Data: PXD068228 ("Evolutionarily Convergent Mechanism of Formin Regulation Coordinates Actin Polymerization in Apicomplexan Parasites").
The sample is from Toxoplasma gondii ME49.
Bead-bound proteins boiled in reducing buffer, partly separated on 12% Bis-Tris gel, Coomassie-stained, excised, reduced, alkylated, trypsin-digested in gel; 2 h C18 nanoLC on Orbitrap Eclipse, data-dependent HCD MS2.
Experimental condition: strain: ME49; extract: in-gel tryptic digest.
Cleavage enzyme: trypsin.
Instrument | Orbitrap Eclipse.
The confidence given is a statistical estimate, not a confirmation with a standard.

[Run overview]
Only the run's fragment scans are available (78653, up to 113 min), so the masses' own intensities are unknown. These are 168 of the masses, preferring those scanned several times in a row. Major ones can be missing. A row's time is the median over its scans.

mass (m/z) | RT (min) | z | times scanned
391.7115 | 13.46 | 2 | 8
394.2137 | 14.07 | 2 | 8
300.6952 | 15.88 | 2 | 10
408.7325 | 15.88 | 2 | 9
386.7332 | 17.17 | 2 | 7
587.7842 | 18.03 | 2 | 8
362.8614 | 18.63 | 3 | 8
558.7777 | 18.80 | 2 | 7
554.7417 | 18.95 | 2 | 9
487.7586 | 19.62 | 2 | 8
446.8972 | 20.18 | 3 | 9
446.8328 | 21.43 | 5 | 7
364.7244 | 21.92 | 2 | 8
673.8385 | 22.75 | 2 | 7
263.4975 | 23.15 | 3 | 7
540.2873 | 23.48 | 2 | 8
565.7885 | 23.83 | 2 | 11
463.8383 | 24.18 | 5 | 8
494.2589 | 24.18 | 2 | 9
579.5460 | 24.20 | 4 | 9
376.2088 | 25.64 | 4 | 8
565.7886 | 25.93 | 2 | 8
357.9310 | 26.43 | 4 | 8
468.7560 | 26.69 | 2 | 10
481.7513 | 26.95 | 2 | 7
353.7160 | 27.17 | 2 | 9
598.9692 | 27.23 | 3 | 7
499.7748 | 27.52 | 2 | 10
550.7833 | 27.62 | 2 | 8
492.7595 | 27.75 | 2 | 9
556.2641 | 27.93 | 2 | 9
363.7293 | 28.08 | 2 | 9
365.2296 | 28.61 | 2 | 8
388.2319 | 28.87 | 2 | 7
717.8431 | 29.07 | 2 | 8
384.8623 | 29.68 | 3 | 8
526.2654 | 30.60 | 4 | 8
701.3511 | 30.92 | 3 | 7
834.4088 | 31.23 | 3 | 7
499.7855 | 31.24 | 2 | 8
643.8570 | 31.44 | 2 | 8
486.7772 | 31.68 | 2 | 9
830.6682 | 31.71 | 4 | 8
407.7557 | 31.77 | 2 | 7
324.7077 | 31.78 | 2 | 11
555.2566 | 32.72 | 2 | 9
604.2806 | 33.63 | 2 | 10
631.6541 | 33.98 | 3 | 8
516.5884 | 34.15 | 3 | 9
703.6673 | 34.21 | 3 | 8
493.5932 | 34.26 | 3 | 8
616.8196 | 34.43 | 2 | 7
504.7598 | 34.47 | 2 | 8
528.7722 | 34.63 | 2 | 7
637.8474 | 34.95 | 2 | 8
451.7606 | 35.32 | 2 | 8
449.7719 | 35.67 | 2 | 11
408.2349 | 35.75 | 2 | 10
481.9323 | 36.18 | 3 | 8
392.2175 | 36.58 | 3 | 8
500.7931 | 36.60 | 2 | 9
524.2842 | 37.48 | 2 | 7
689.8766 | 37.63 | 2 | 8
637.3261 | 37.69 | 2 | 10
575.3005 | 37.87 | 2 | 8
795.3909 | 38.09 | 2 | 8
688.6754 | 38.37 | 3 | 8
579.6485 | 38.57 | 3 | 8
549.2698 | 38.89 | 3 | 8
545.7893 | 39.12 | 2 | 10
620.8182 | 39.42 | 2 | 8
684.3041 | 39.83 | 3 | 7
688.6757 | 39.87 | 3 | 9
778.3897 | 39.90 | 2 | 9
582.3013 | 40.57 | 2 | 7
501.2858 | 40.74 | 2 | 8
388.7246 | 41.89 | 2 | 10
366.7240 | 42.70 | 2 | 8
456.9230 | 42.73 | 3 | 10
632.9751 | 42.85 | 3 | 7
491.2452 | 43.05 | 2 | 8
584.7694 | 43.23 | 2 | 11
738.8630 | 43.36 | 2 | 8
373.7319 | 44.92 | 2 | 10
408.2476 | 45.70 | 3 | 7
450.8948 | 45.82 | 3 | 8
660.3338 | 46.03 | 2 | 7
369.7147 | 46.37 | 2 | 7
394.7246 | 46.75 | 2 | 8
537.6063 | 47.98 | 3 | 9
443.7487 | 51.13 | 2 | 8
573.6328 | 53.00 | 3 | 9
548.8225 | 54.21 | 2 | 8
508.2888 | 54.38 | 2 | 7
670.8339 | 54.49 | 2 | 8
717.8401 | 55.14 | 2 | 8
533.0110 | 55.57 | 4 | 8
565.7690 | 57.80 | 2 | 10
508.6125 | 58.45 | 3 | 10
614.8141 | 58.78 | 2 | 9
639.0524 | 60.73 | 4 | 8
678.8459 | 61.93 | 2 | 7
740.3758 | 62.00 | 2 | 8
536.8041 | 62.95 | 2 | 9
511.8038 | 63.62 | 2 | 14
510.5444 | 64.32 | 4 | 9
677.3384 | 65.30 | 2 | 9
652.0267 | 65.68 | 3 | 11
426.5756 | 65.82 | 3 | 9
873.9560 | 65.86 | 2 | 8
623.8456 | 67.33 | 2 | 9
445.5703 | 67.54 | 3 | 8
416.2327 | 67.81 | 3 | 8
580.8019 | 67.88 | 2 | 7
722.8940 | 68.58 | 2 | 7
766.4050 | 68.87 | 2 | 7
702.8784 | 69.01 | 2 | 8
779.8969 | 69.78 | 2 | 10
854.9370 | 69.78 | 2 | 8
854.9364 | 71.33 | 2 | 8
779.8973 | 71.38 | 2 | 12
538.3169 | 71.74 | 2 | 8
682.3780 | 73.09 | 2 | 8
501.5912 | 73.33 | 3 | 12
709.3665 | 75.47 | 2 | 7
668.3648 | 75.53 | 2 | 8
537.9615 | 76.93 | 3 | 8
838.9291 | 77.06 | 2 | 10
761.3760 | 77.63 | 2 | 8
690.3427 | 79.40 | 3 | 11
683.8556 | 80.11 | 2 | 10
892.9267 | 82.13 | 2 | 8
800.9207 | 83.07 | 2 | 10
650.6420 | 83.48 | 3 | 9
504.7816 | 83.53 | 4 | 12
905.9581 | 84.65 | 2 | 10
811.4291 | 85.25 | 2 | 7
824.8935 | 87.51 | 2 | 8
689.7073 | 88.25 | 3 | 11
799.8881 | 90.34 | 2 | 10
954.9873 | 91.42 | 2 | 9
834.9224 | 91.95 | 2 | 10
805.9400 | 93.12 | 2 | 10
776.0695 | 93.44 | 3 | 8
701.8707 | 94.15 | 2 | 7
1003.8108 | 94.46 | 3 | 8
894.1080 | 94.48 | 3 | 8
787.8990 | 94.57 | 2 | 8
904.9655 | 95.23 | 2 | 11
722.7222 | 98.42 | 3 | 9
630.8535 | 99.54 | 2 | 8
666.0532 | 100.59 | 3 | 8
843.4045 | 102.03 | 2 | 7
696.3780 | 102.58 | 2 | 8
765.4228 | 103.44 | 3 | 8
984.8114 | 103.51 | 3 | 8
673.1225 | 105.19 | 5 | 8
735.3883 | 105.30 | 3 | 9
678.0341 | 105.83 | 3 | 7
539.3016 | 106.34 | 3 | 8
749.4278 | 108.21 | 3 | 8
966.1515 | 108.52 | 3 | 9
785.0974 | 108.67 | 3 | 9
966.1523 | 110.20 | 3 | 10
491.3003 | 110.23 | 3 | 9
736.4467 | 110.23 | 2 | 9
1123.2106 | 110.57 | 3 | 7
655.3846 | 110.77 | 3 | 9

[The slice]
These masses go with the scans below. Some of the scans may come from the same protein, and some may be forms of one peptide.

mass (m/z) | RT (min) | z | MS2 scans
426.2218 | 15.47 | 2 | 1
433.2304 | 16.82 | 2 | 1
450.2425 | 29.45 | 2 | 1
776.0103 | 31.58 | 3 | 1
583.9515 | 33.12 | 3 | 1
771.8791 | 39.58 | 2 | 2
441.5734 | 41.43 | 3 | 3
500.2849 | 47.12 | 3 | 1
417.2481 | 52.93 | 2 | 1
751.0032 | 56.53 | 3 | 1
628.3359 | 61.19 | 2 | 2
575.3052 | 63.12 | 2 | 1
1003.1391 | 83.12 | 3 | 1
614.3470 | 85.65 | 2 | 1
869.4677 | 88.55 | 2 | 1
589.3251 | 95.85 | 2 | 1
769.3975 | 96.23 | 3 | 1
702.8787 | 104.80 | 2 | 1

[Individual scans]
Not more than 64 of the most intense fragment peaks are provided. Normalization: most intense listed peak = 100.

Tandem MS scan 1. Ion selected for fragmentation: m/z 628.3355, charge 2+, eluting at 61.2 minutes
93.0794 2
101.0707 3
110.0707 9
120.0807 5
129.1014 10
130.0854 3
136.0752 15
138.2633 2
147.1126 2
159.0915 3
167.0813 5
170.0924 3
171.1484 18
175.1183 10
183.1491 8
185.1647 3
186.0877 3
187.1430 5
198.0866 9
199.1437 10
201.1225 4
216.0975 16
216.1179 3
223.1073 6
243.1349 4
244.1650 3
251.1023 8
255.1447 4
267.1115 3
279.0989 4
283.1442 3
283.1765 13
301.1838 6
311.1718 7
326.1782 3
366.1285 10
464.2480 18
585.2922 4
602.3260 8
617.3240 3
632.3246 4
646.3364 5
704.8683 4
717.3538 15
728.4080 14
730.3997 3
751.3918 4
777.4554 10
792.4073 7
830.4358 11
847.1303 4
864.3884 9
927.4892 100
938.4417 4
Fragment annotation: 101.07 = Imm-Q, 175.12 = y1, 198.09 = b3-H2O, 216.10 = b3, 311.17 = b4-H2O, 464.25 = y8²⁺, 602.33 = y5, 717.35 = y6, 830.44 = y7, 927.49 = y8
Putative peptide: GGTLPLDQLGER
Reliability: very strong, 99%
Protein: AP2 domain transcription factor AP2XI-4 (AP2XI4, A0A125YUE1)

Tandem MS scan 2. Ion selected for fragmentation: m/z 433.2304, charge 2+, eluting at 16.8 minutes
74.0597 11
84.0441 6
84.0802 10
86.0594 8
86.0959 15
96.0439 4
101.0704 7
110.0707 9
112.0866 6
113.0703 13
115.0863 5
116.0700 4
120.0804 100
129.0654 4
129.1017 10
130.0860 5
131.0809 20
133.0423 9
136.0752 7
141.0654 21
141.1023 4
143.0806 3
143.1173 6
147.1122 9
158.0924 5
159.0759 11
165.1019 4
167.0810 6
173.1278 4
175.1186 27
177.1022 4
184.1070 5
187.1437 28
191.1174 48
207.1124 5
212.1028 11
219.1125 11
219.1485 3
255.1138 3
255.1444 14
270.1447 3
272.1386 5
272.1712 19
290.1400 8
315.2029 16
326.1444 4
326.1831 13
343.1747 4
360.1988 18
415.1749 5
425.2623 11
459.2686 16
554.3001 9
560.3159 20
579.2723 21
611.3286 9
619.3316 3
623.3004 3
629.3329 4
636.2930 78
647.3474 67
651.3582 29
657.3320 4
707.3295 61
Fragment annotation: 74.06 = Imm-T, 112.09 = Imm-R-NH3, 120.08 = Imm-F, 158.09 = y1-NH3, 175.12 = y1, 191.12 = a2, 219.11 = b2, 272.14 = y2-NH3, 343.17 = y3-NH3, 360.20 = y3, 459.27 = y4, 560.32 = y5, 629.33 = y6-H2O, 647.35 = y6
Putative peptide: AFSTVANR
Reliability: very strong, 99%
Protein: AP2 domain transcription factor AP2XI-4 (AP2XI4, A0A125YUE1)

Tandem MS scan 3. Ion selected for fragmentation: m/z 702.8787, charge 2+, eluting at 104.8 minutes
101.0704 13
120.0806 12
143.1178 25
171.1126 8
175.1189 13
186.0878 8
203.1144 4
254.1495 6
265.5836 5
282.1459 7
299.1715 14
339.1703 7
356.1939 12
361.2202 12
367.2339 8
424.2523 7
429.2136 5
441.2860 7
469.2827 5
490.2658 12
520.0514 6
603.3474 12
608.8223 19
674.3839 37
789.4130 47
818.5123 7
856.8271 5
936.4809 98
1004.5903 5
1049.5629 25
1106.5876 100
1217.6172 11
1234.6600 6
Fragment annotation: 101.07 = Imm-Q, 120.08 = Imm-F, 143.12 = a2, 171.11 = b2, 175.12 = y1, 186.09 = int. QG, 282.15 = b3-NH3, 299.17 = b3, 339.17 = b4-NH3, 356.19 = b4, 361.22 = y3, 441.29 = a5, 469.28 = b5, 490.27 = y4, 603.35 = y5, 608.82 = y11-H2O²⁺, 674.38 = y6, 789.41 = y7, 936.48 = y8, 1049.56 = y9, 1106.59 = y10, 1217.62 = y11-NH3
Putative peptide: GLQGLFDALESVR
Reliability: very strong, 99%
Protein: AP2 domain transcription factor AP2XI-4 (AP2XI4, A0A125YUE1)

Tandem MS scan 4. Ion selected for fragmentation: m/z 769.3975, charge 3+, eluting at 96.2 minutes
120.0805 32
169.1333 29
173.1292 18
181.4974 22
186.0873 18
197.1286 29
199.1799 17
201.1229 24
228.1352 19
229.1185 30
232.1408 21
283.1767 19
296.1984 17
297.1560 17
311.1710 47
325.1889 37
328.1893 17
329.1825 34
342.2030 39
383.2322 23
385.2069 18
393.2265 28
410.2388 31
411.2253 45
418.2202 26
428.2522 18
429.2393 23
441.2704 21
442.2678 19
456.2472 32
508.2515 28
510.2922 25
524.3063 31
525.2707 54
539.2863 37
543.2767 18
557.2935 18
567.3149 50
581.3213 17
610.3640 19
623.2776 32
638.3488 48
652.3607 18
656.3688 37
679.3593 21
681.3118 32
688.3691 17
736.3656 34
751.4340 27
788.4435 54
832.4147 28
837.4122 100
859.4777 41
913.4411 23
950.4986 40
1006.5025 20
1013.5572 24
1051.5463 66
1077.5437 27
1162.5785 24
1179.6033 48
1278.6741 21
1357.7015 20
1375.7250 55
Fragment annotation: 120.08 = Imm-F, 197.13 = b2-H2O, 296.20 = int. VPV, 311.17 = int. VQT-H2O, 325.19 = int. PVQ, 329.18 = int. VQT, 393.23 = y3, 442.27 = int. VQTL, 508.25 = y4, 623.28 = y5, 679.36 = y12-H2O²⁺, 688.37 = y12²⁺, 736.37 = y6, 837.41 = y7, 913.44 = b9-H2O, 950.50 = y8, 1051.55 = y9, 1162.58 = y10-NH3, 1179.60 = y10, 1278.67 = y11, 1375.73 = y12
Putative peptide: LTC(cam)ASVEAVPVQTLTLDDFAR
Reliability: very strong, 99%
Protein: AP2 domain transcription factor AP2XI-4 (AP2XI4, A0A125YUE1)

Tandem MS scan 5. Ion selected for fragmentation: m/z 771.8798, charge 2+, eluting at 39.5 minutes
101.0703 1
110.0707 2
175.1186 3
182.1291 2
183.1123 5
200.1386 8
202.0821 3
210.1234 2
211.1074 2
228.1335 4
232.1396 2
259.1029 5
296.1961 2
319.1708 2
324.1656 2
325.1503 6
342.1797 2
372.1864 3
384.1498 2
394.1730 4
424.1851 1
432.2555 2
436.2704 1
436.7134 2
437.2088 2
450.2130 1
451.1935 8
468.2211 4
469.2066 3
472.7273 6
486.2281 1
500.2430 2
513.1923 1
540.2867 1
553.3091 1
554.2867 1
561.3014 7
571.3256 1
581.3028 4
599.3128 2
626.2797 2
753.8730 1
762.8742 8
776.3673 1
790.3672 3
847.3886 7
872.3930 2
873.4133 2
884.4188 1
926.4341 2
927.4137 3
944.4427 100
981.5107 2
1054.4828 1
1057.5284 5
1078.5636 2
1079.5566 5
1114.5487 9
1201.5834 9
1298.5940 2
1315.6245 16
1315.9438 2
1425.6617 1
Fragment annotation: 101.07 = a1, 175.12 = y1, 200.14 = a2, 202.08 = int. NS, 210.12 = b2-H2O, 211.11 = b2-NH3, 228.13 = b2, 232.14 = y2, 259.10 = int. NSG, 319.17 = y3, 324.17 = b3-H2O, 325.15 = b3-NH3, 342.18 = b3, 372.19 = int. NSGL, 384.15 = int. PGGGD, 432.26 = y4, 468.22 = b5-H2O, 469.21 = b5-NH3, 472.73 = y10²⁺, 486.23 = b5, 513.19 = int. PGGGDE, 561.30 = y5, 581.30 = b6-H2O, 599.31 = b6, 762.87 = parent-H2O²⁺, 790.37 = y8, 847.39 = y9, 926.43 = y10-H2O, 927.41 = y10-NH3, 944.44 = y10, 1057.53 = y11, 1114.55 = y12, 1201.58 = y13, 1298.59 = y14-NH3, 1315.62 = y14
Putative peptide: QVNSGLPGGGDEISGR
Reliability: very strong, 99%
Protein: AP2 domain transcription factor AP2XI-4 (AP2XI4, A0A125YUE1)

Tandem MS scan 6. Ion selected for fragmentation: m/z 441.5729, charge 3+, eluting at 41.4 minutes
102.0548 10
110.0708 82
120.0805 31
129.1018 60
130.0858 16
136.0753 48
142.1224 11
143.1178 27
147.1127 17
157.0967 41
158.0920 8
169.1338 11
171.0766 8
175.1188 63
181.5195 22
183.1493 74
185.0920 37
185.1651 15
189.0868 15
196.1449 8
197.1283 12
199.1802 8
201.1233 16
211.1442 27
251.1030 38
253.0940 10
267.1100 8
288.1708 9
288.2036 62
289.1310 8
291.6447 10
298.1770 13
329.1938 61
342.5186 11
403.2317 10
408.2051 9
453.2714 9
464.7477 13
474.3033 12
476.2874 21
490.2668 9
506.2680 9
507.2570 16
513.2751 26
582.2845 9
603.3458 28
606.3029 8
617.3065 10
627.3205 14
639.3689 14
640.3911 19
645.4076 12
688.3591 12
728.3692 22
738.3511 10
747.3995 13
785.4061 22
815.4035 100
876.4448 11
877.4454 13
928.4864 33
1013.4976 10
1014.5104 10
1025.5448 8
Fragment annotation: 110.07 = Imm-H, 157.10 = a2, 158.09 = y1-NH3, 175.12 = y1, 185.09 = b2, 288.20 = y2, 298.18 = b3, 342.52 = y9³⁺, 403.23 = y3, 408.21 = y7²⁺, 464.75 = y8²⁺, 513.28 = y9²⁺, 627.32 = y5, 728.37 = y6, 815.40 = y7, 928.49 = y8, 1025.54 = y9
Putative peptide: SPLPLSTSHDLR
Reliability: very strong, 99%
Protein: AP2 domain transcription factor AP2XI-4 (AP2XI4, A0A125YUE1)

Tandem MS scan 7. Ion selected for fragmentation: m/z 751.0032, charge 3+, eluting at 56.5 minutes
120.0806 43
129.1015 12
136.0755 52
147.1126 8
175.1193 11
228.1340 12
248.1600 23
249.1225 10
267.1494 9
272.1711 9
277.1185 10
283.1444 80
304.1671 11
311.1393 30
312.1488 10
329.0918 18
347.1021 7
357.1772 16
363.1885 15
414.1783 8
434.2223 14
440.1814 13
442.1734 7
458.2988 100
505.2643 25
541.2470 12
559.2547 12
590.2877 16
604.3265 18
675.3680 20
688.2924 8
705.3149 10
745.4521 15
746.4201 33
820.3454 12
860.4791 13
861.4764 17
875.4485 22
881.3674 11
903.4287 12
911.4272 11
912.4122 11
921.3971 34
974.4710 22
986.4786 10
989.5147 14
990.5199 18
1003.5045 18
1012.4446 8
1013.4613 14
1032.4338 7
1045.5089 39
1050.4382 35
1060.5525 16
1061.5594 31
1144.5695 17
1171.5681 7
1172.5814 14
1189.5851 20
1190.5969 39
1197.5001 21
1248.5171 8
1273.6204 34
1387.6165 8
Fragment annotation: 129.10 = y1-H2O, 147.11 = y1, 329.09 = b3-H2O, 347.10 = b3, 363.19 = y3, 434.22 = y4, 442.17 = b4-H2O, 505.26 = y5, 541.25 = b5-H2O, 559.25 = b5, 604.33 = y6, 675.37 = y7, 688.29 = b6, 875.45 = y9, 986.48 = y10-NH3, 1003.50 = y10, 1171.57 = y12-H2O, 1189.59 = y12, 1248.52 = b12, 1387.62 = y14-H2O
Putative peptide: EC(cam)GLVETGDTGEQEAAVAASEK
Reliability: very strong, 99%
Protein: AP2 domain transcription factor AP2XI-4 (AP2XI4, A0A125YUE1)
Probably mixed in: YFEAEDSTVPITK, 2+, precursor 750.37. Ions: 248.16 = y2, 311.14 = b2, 440.18 = b3, 458.30 = y4, 989.51 = y9, 1060.55 = y10

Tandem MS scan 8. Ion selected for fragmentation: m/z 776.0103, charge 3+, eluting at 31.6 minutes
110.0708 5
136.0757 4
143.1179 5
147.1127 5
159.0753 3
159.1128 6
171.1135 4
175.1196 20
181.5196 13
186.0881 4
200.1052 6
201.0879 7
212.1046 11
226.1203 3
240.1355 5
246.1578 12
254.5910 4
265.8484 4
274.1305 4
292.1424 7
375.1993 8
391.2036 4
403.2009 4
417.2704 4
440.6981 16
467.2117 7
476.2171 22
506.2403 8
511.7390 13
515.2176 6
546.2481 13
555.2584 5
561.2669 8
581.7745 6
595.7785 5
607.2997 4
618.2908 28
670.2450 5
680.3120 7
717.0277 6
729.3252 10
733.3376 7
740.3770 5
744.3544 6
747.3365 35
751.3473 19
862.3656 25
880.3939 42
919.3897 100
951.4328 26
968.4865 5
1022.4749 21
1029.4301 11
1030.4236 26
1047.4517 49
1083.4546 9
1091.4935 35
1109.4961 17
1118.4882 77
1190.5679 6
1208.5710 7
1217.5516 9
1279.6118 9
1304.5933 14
Fragment annotation: 110.07 = Imm-H, 143.12 = int. VA-CO, 171.11 = int. VA, 175.12 = y1, 186.09 = int. QG, 200.11 = int. AQ, 201.09 = int. AE, 246.16 = y2, 274.13 = b3-H2O, 292.14 = b3, 375.20 = y3, 440.70 = b9²⁺, 467.21 = b10-H2O²⁺, 476.22 = b10²⁺, 506.24 = b5, 511.74 = b11²⁺, 515.22 = y10-H2O²⁺, 546.25 = b12-H2O²⁺, 555.26 = b12²⁺, 561.27 = y5, 595.78 = b13-H2O²⁺, 618.29 = y6, 680.31 = b7, 729.33 = y7-H2O, 733.34 = b8-H2O, 747.34 = y7, 751.35 = b8, 862.37 = y8, 880.39 = b9, 919.39 = y9, 951.43 = b10, 1022.47 = b11, 1029.43 = y10-H2O, 1030.42 = y10-NH3, 1047.45 = y10, 1091.49 = b12-H2O, 1109.50 = b12, 1118.49 = y11, 1190.57 = b13-H2O, 1208.57 = b13, 1217.55 = y12, 1279.61 = b14, 1304.59 = y13
Putative peptide: GPHVDSSAEAASVAQGDEGGEEAR
Reliability: very strong, 99%
Protein: AP2 domain transcription factor AP2XI-4 (AP2XI4, A0A125YUE1)

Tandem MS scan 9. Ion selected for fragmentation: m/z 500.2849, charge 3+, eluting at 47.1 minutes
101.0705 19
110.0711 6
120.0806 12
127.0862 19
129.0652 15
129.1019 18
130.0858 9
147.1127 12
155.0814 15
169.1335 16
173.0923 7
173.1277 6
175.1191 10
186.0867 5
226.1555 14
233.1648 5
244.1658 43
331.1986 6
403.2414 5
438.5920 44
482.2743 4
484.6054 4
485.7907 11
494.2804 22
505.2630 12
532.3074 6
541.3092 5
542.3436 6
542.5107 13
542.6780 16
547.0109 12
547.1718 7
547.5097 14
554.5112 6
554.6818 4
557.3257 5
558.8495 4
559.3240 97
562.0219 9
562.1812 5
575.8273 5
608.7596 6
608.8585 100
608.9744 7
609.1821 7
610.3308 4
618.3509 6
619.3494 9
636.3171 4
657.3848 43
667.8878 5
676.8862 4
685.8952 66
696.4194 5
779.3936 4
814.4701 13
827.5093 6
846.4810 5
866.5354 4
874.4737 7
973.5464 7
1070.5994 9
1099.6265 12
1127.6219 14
Fragment annotation: 101.07 = a2, 120.08 = Imm-F, 127.09 = int. GP-CO, 129.07 = b2, 129.10 = y1-H2O, 130.09 = y1-NH3, 147.11 = y1, 155.08 = int. GP, 186.09 = b3, 226.16 = y2-H2O, 244.17 = y2, 331.20 = y3, 438.59 = y12³⁺, 485.79 = y9²⁺, 494.28 = parent-H2O³⁺, 505.26 = y5, 532.31 = b11-H2O²⁺, 541.31 = b11²⁺, 559.32 = y10²⁺, 575.83 = b12-H2O²⁺, 608.86 = y11²⁺, 618.35 = y6, 657.38 = y12²⁺, 676.89 = y13-H2O²⁺, 685.90 = y13²⁺, 696.42 = int. PVFRPV, 814.47 = y8, 1099.63 = y10-H2O
Putative peptide: GAGPVFRPVLSSSPK
Reliability: very strong, 99%
Protein: AP2 domain transcription factor AP2XI-4 (AP2XI4, A0A125YUE1)

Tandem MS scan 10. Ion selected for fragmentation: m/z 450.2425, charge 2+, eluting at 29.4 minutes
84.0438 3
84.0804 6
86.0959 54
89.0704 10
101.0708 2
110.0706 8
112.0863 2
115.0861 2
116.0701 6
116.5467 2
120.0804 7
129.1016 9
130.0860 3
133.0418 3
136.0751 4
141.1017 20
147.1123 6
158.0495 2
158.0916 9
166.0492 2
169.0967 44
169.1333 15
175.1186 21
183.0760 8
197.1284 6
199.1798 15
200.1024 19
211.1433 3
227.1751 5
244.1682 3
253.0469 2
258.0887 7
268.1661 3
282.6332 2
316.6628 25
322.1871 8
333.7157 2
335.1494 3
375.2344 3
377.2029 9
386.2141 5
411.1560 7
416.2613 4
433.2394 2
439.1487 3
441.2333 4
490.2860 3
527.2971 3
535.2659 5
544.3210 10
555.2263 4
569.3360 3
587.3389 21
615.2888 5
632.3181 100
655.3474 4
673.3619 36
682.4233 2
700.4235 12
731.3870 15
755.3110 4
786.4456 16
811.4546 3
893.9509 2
Fragment annotation: 86.10 = Imm-L/I, 112.09 = Imm-R-NH3, 133.04 = Imm-C(cam), 141.10 = a2, 158.09 = y1-NH3, 169.10 = b2, 169.13 = int. PV-CO, 175.12 = y1, 197.13 = int. PV, 258.09 = int. PC(cam), 268.17 = b3, 316.66 = y5²⁺, 375.23 = y3, 441.23 = parent-H2O²⁺, 535.27 = y4, 615.29 = y5-NH3, 632.32 = y5, 731.39 = y6
Putative peptide: APVPC(cam)LSR
Reliability: very strong, 99%
Protein: AP2 domain transcription factor AP2XI-4 (AP2XI4, A0A125YUE1)

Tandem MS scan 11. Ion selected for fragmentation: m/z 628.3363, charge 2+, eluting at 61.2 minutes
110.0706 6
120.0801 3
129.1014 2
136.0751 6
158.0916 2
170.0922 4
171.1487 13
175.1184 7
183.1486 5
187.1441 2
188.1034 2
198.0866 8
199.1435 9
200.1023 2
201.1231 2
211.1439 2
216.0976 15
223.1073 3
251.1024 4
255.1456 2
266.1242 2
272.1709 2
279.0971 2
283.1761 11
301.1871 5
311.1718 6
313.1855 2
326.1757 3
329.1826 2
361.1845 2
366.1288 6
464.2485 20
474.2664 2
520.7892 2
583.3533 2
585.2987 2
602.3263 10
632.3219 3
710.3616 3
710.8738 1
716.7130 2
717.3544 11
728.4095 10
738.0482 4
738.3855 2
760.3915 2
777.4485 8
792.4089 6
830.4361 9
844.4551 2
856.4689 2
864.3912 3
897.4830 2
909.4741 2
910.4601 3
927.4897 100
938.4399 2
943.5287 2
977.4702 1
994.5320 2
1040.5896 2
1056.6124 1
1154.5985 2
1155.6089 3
The same precursor as scan 1 and at about the same time. Recurring here: that scan's b3, y1, y5, y6, y7, y8 and y8²⁺.
Fragment annotation: 158.09 = y1-NH3, 175.12 = y1, 183.15 = int. LP-CO, 188.10 = a3, 198.09 = b3-H2O, 211.14 = int. LP, 216.10 = b3, 301.19 = a4, 311.17 = b4-H2O, 329.18 = b4, 361.18 = y3, 464.25 = y8²⁺, 474.27 = y4, 520.79 = y9²⁺, 585.30 = y5-NH3, 602.33 = y5, 717.35 = y6, 830.44 = y7, 909.47 = y8-H2O, 910.46 = y8-NH3, 927.49 = y8
Putative peptide: GGTLPLDQLGER
Reliability: very strong, 99%
Protein: AP2 domain transcription factor AP2XI-4 (AP2XI4, A0A125YUE1)

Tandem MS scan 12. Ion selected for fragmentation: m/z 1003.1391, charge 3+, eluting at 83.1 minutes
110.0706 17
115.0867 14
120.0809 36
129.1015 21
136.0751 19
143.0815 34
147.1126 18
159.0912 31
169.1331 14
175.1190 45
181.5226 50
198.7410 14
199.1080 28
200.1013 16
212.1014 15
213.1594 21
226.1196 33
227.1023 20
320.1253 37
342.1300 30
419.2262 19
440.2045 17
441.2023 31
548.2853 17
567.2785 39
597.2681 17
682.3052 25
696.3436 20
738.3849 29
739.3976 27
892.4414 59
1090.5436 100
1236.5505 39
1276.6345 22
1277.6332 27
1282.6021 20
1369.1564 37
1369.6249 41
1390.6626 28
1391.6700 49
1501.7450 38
Fragment annotation: 110.07 = Imm-H, 115.09 = a2, 120.08 = Imm-F, 129.10 = y1-H2O, 143.08 = b2, 147.11 = y1, 159.09 = Imm-W, 320.13 = int. GFD, 342.13 = int. PED, 441.20 = int. PEDV, 567.28 = y5, 682.31 = y6, 892.44 = y8, 1090.54 = y10, 1276.63 = y11, 1277.63 = y11 isotope, 1369.16 = y25²⁺, 1501.75 = y13
Putative peptide: AAQPEDVVAAESHSNPQWPTPLDTGFDK
Reliability: strong, 90%
Protein: AP2 domain transcription factor AP2XI-4 (AP2XI4, A0A125YUE1)

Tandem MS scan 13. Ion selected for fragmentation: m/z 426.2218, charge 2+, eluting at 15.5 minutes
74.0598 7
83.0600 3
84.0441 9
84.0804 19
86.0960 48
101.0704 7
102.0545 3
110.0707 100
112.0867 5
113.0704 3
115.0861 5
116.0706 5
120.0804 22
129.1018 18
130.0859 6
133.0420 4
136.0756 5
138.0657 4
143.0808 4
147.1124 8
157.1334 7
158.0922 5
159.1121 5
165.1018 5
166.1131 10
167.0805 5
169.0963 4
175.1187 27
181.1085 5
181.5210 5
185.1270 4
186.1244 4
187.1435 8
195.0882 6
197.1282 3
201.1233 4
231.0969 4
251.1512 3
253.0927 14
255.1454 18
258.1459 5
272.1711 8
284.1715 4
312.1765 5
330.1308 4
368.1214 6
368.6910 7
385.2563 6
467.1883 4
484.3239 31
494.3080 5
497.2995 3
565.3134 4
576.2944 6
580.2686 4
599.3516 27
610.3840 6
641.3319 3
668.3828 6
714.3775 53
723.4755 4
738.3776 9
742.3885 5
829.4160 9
Fragment annotation: 86.10 = Imm-L/I, 110.07 = Imm-H, 112.09 = Imm-R-NH3, 158.09 = y1-NH3, 175.12 = y1, 253.09 = b2, 255.15 = y2-NH3, 272.17 = y2, 330.13 = int. DDV, 368.12 = b3, 385.26 = y3, 467.19 = b4, 484.32 = y4, 580.27 = b5, 599.35 = y5, 714.38 = y6
Putative peptide: HDDVLPR
Reliability: very strong, 99%
Protein: AP2 domain transcription factor AP2XI-4 (AP2XI4, A0A125YUE1)

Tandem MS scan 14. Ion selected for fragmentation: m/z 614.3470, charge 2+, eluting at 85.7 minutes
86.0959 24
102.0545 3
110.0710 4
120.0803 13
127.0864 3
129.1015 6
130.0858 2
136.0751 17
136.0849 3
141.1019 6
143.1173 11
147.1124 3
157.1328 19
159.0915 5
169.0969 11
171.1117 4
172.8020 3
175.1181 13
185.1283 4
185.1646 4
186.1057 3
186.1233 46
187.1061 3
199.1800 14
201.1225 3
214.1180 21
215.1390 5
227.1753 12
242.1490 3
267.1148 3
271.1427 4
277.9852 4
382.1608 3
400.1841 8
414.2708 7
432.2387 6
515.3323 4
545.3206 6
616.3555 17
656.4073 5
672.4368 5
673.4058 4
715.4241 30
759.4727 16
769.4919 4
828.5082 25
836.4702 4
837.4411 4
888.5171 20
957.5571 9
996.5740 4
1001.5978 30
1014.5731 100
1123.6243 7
Fragment annotation: 86.10 = Imm-L/I, 102.05 = Imm-E, 143.12 = int. VA-CO, 157.13 = int. AI-CO, 159.09 = Imm-W, 171.11 = int. VA, 175.12 = y1, 185.13 = int. AI, 186.12 = a2, 214.12 = b2, 271.14 = b3, 400.18 = b4, 432.24 = y3, 545.32 = y4, 616.36 = y5, 715.42 = y6, 828.51 = y7, 957.56 = y8, 996.57 = y9-H2O, 1014.57 = y9
Putative peptide: NVGEIVAIWAR
Reliability: very strong, 99%
Protein: AP2 domain transcription factor AP2XI-4 (AP2XI4, A0A125YUE1)

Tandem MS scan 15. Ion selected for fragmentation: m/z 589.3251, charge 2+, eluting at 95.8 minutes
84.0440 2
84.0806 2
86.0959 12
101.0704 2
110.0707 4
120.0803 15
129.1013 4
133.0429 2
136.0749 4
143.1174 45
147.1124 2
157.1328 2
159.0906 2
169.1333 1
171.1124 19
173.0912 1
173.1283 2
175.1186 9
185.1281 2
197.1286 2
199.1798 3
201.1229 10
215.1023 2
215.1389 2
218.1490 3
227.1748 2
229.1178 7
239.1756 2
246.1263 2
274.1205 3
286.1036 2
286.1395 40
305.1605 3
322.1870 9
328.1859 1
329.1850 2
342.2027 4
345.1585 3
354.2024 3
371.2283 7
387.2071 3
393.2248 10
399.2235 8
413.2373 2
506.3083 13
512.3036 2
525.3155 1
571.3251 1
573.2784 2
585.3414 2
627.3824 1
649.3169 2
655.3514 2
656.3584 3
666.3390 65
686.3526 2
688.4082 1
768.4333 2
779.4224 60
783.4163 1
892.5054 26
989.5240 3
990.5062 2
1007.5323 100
Fragment annotation: 86.10 = Imm-L/I, 120.08 = Imm-F, 133.04 = Imm-C(cam), 143.12 = a2, 157.13 = int. LA-CO, 171.11 = b2, 175.12 = y1, 185.13 = int. LA, 199.18 = int. LL-CO, 201.12 = int. DL-CO, 215.10 = int. VD, 227.17 = int. LL, 229.12 = int. DL, 246.13 = int. LC(cam)-CO, 274.12 = int. LC(cam), 286.14 = b3, 305.16 = y2-NH3, 322.19 = y2, 328.19 = int. VDL, 342.20 = int. DLL, 345.16 = int. C(cam)LA, 371.23 = a4, 387.21 = int. LLC(cam), 393.22 = y3, 399.22 = b4, 506.31 = y4, 512.30 = b5, 649.32 = y5-NH3, 666.34 = y5, 779.42 = y6, 892.51 = y7, 989.52 = y8-H2O, 990.51 = y8-NH3, 1007.53 = y8
Putative peptide: AVDLLC(cam)LAFR
Reliability: very strong, 99%
Protein: AP2 domain transcription factor AP2XI-4 (AP2XI4, A0A125YUE1)

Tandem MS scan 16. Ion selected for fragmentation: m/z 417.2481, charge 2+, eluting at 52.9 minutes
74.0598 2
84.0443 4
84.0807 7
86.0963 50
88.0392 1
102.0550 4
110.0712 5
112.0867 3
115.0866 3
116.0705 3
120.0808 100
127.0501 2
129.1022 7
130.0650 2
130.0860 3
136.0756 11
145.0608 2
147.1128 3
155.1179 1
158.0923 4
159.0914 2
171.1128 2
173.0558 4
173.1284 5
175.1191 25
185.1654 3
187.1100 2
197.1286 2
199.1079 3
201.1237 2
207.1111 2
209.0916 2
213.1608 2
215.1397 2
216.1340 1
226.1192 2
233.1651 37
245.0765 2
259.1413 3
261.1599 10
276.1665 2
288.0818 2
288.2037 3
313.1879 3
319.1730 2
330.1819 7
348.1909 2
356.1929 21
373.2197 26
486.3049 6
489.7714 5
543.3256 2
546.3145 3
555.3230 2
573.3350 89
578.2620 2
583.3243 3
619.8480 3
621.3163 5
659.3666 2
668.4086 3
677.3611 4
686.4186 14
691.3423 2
Fragment annotation: 74.06 = Imm-T, 86.10 = Imm-L/I, 112.09 = Imm-R-NH3, 120.08 = Imm-F, 158.09 = y1-NH3, 171.11 = int. PT-CO, 173.13 = int. LS-CO, 175.12 = y1, 199.11 = int. PT, 201.12 = int. LS, 233.17 = a2, 259.14 = y2-NH3, 261.16 = b2, 276.17 = y2, 330.18 = b3-H2O, 348.19 = b3, 356.19 = y3-NH3, 373.22 = y3, 486.30 = y4, 555.32 = y5-H2O, 573.34 = y5, 668.41 = y6-H2O, 686.42 = y6
Putative peptide: FLSIPTR
Reliability: very strong, 99%
Protein: AP2 domain transcription factor AP2XI-4 (AP2XI4, A0A125YUE1)

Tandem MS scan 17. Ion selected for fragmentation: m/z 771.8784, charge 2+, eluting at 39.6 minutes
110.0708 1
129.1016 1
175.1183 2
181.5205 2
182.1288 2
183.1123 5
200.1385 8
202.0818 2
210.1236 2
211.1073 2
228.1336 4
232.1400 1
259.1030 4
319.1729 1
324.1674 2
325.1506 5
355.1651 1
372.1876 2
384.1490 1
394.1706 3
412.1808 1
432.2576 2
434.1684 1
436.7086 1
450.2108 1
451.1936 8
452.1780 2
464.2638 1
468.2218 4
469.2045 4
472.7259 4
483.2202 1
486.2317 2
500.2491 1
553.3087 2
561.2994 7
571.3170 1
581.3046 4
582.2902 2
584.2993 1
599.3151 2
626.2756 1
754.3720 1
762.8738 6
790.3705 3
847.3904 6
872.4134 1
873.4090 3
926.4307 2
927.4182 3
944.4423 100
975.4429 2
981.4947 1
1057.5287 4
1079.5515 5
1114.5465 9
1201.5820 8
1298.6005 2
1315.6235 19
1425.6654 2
The same precursor as scan 5 and at about the same time. Shared peaks include that scan's y8, y9, y10, y10²⁺, y11, y12, y13 and y14.
Fragment annotation: 175.12 = y1, 200.14 = a2, 202.08 = int. NS, 210.12 = b2-H2O, 211.11 = b2-NH3, 228.13 = b2, 232.14 = y2, 259.10 = int. NSG, 319.17 = y3, 324.17 = b3-H2O, 325.15 = b3-NH3, 372.19 = int. NSGL, 384.15 = int. PGGGD, 412.18 = b4-NH3, 432.26 = y4, 468.22 = b5-H2O, 469.20 = b5-NH3, 472.73 = y10²⁺, 486.23 = b5, 561.30 = y5, 571.32 = a6, 581.30 = b6-H2O, 582.29 = b6-NH3, 599.32 = b6, 762.87 = parent-H2O²⁺, 790.37 = y8, 847.39 = y9, 926.43 = y10-H2O, 927.42 = y10-NH3, 944.44 = y10, 1057.53 = y11, 1114.55 = y12, 1201.58 = y13, 1298.60 = y14-NH3, 1315.62 = y14
Putative peptide: QVNSGLPGGGDEISGR
Reliability: very strong, 99%
Protein: AP2 domain transcription factor AP2XI-4 (AP2XI4, A0A125YUE1)

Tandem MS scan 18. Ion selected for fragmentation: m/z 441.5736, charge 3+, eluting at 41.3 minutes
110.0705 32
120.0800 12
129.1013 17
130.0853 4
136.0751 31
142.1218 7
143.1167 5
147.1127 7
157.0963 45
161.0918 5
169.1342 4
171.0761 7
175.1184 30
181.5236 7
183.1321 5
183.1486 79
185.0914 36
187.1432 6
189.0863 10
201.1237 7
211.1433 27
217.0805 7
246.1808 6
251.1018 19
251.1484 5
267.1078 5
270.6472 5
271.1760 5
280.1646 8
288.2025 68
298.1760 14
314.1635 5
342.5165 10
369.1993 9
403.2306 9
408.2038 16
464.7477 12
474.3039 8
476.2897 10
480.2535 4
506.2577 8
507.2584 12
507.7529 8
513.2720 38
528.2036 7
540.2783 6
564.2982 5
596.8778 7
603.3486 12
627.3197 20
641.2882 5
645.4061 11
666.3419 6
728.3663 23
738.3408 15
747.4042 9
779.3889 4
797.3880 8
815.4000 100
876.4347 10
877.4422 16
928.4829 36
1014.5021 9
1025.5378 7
Same precursor as scan 6 and at about the same time. Shared peaks include scan 6's y6, y7, y7²⁺, y8, y8²⁺, y9, y9²⁺ and y9³⁺.
Fragment annotation: 110.07 = Imm-H, 157.10 = a2, 161.09 = int. ST-CO, 171.08 = int. ST-H2O, 175.12 = y1, 183.15 = int. PL-CO, 185.09 = b2, 189.09 = int. ST, 201.12 = int. LS, 211.14 = int. PL, 270.65 = y4²⁺, 271.18 = y2-NH3, 280.16 = b3-H2O, 288.20 = y2, 298.18 = b3, 314.16 = y5²⁺, 342.52 = y9³⁺, 403.23 = y3, 408.20 = y7²⁺, 464.75 = y8²⁺, 513.27 = y9²⁺, 627.32 = y5, 728.37 = y6, 797.39 = y7-H2O, 815.40 = y7, 928.48 = y8, 1025.54 = y9
Putative peptide: SPLPLSTSHDLR
Reliability: very strong, 99%
Protein: AP2 domain transcription factor AP2XI-4 (AP2XI4, A0A125YUE1)

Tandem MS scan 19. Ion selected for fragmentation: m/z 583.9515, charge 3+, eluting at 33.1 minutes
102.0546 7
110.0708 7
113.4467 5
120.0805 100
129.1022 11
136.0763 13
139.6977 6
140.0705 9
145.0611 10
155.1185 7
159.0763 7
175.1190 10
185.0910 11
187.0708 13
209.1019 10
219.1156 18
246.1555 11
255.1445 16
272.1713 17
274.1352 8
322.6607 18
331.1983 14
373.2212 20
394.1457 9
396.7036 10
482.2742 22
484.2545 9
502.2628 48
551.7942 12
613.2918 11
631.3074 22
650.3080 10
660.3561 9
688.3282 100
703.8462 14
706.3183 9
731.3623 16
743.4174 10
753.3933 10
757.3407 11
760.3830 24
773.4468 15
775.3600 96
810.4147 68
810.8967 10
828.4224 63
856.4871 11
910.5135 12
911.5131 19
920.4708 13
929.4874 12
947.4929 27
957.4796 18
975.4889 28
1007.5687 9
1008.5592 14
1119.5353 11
Fragment annotation: 102.05 = a1, 120.08 = Imm-F, 145.06 = int. SG, 159.08 = int. GE-CO, 175.12 = y1, 185.09 = int. PS, 187.07 = int. GE, 255.14 = y2-NH3, 272.17 = y2, 373.22 = y3, 482.27 = b4-H2O, 484.25 = y4-H2O, 502.26 = y4, 613.29 = y5-H2O, 631.31 = y5, 688.33 = y6, 703.85 = y13²⁺, 753.39 = b7-H2O, 757.34 = y7-H2O, 760.38 = y14²⁺, 775.36 = y7, 810.41 = b8-H2O, 810.90 = y15²⁺, 828.42 = b8, 947.49 = a9, 957.48 = b9-H2O, 975.49 = b9, 1119.54 = b11
Putative peptide: ETLRPSSGFSGEETPR
Reliability: very strong, 99%
Protein: AP2 domain transcription factor AP2XI-4 (AP2XI4, A0A125YUE1)
Probably mixed in: M(ox)VM(ox)LVETPSK, 2+, precursor 583.79. Ions: 331.20 = y3, 394.15 = b3, 660.36 = y6, 773.45 = y7

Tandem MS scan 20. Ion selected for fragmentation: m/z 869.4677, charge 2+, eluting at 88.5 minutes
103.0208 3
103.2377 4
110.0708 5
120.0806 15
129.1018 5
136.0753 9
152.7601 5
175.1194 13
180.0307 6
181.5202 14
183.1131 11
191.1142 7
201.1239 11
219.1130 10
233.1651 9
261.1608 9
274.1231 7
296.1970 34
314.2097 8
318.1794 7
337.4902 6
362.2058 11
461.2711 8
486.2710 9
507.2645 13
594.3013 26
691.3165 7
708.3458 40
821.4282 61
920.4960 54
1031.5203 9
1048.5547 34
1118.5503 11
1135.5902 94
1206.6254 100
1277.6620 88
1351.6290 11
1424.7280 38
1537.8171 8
Fragment annotation: 120.08 = Imm-F, 175.12 = y1, 183.11 = b2-H2O, 201.12 = b2, 219.11 = int. FA, 233.17 = int. LF-CO, 261.16 = int. LF, 296.20 = b3-H2O, 314.21 = b3, 362.21 = int. TLF, 507.26 = y4, 594.30 = y5, 691.32 = y6-NH3, 708.35 = y6, 821.43 = y7, 920.50 = y8, 1031.52 = y9-NH3, 1048.55 = y9, 1135.59 = y10, 1206.63 = y11, 1277.66 = y12, 1424.73 = y13, 1537.82 = y14
Putative peptide: VTLFAASQVLNSGQFR
Reliability: very strong, 99%
Protein: AP2 domain transcription factor AP2XI-4 (AP2XI4, A0A125YUE1)

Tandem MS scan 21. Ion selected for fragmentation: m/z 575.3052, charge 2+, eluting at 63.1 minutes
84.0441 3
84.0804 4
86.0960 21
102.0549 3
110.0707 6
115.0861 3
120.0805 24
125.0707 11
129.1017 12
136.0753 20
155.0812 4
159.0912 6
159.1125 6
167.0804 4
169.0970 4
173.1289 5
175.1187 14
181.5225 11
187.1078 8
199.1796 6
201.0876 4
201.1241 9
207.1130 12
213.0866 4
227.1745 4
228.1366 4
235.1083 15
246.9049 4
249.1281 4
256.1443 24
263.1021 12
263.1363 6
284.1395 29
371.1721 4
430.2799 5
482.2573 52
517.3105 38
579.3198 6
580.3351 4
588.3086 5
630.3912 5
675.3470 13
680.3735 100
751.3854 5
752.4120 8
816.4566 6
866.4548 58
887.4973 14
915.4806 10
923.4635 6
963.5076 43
Fragment annotation: 136.08 = Imm-Y, 159.09 = Imm-W, 159.11 = a2, 169.10 = b2-H2O, 175.12 = y1, 187.11 = b2, 256.14 = int. PW-CO, 284.14 = int. PW, 371.17 = int. SPW, 430.28 = y4, 482.26 = y8²⁺, 517.31 = y5, 680.37 = y6, 866.45 = y7, 963.51 = y8
Putative peptide: VSPWYSVGVR
Reliability: very strong, 99%
Protein: AP2 domain transcription factor AP2XI-4 (AP2XI4, A0A125YUE1)

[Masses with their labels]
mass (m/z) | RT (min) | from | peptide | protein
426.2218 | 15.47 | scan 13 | HDDVLPR | AP2XI4
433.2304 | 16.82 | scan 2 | AFSTVANR | AP2XI4
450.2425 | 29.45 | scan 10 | APVPC(cam)LSR | AP2XI4
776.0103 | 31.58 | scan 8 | GPHVDSSAEAASVAQGDEGGEEAR | AP2XI4
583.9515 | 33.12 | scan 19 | ETLRPSSGFSGEETPR | AP2XI4
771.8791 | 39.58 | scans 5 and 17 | QVNSGLPGGGDEISGR | AP2XI4
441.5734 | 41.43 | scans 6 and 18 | SPLPLSTSHDLR | AP2XI4
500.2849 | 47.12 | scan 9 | GAGPVFRPVLSSSPK | AP2XI4
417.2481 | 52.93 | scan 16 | FLSIPTR | AP2XI4
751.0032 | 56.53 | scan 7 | EC(cam)GLVETGDTGEQEAAVAASEK | AP2XI4
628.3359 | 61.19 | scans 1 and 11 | GGTLPLDQLGER | AP2XI4
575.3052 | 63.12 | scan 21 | VSPWYSVGVR | AP2XI4
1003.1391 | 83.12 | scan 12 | AAQPEDVVAAESHSNPQWPTPLDTGFDK | AP2XI4
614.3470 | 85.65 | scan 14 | NVGEIVAIWAR | AP2XI4
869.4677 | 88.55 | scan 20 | VTLFAASQVLNSGQFR | AP2XI4
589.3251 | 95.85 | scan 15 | AVDLLC(cam)LAFR | AP2XI4
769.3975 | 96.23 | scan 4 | LTC(cam)ASVEAVPVQTLTLDDFAR | AP2XI4
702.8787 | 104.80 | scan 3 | GLQGLFDALESVR | AP2XI4

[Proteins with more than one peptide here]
- Scans 1, 2, 3, 4, 5, 6, 7, 8, 9, 10, 11, 12, 13, 14, 15, 16, 17, 18, 19, 20 and 21: 18 peptides of AP2 domain transcription factor AP2XI-4 (AP2XI4, A0A125YUE1). These scans cover residues 49-76, 126-141, 805-820, 940-951, 1071-1082, 1131-1152, 1266-1276, 1361-1399, 1402-1416, 1520-1529, 1577-1584, 1869-1875, 2495-2507, 2764-2787, 2950-2956 and 2990-3005 of its 3236 residues.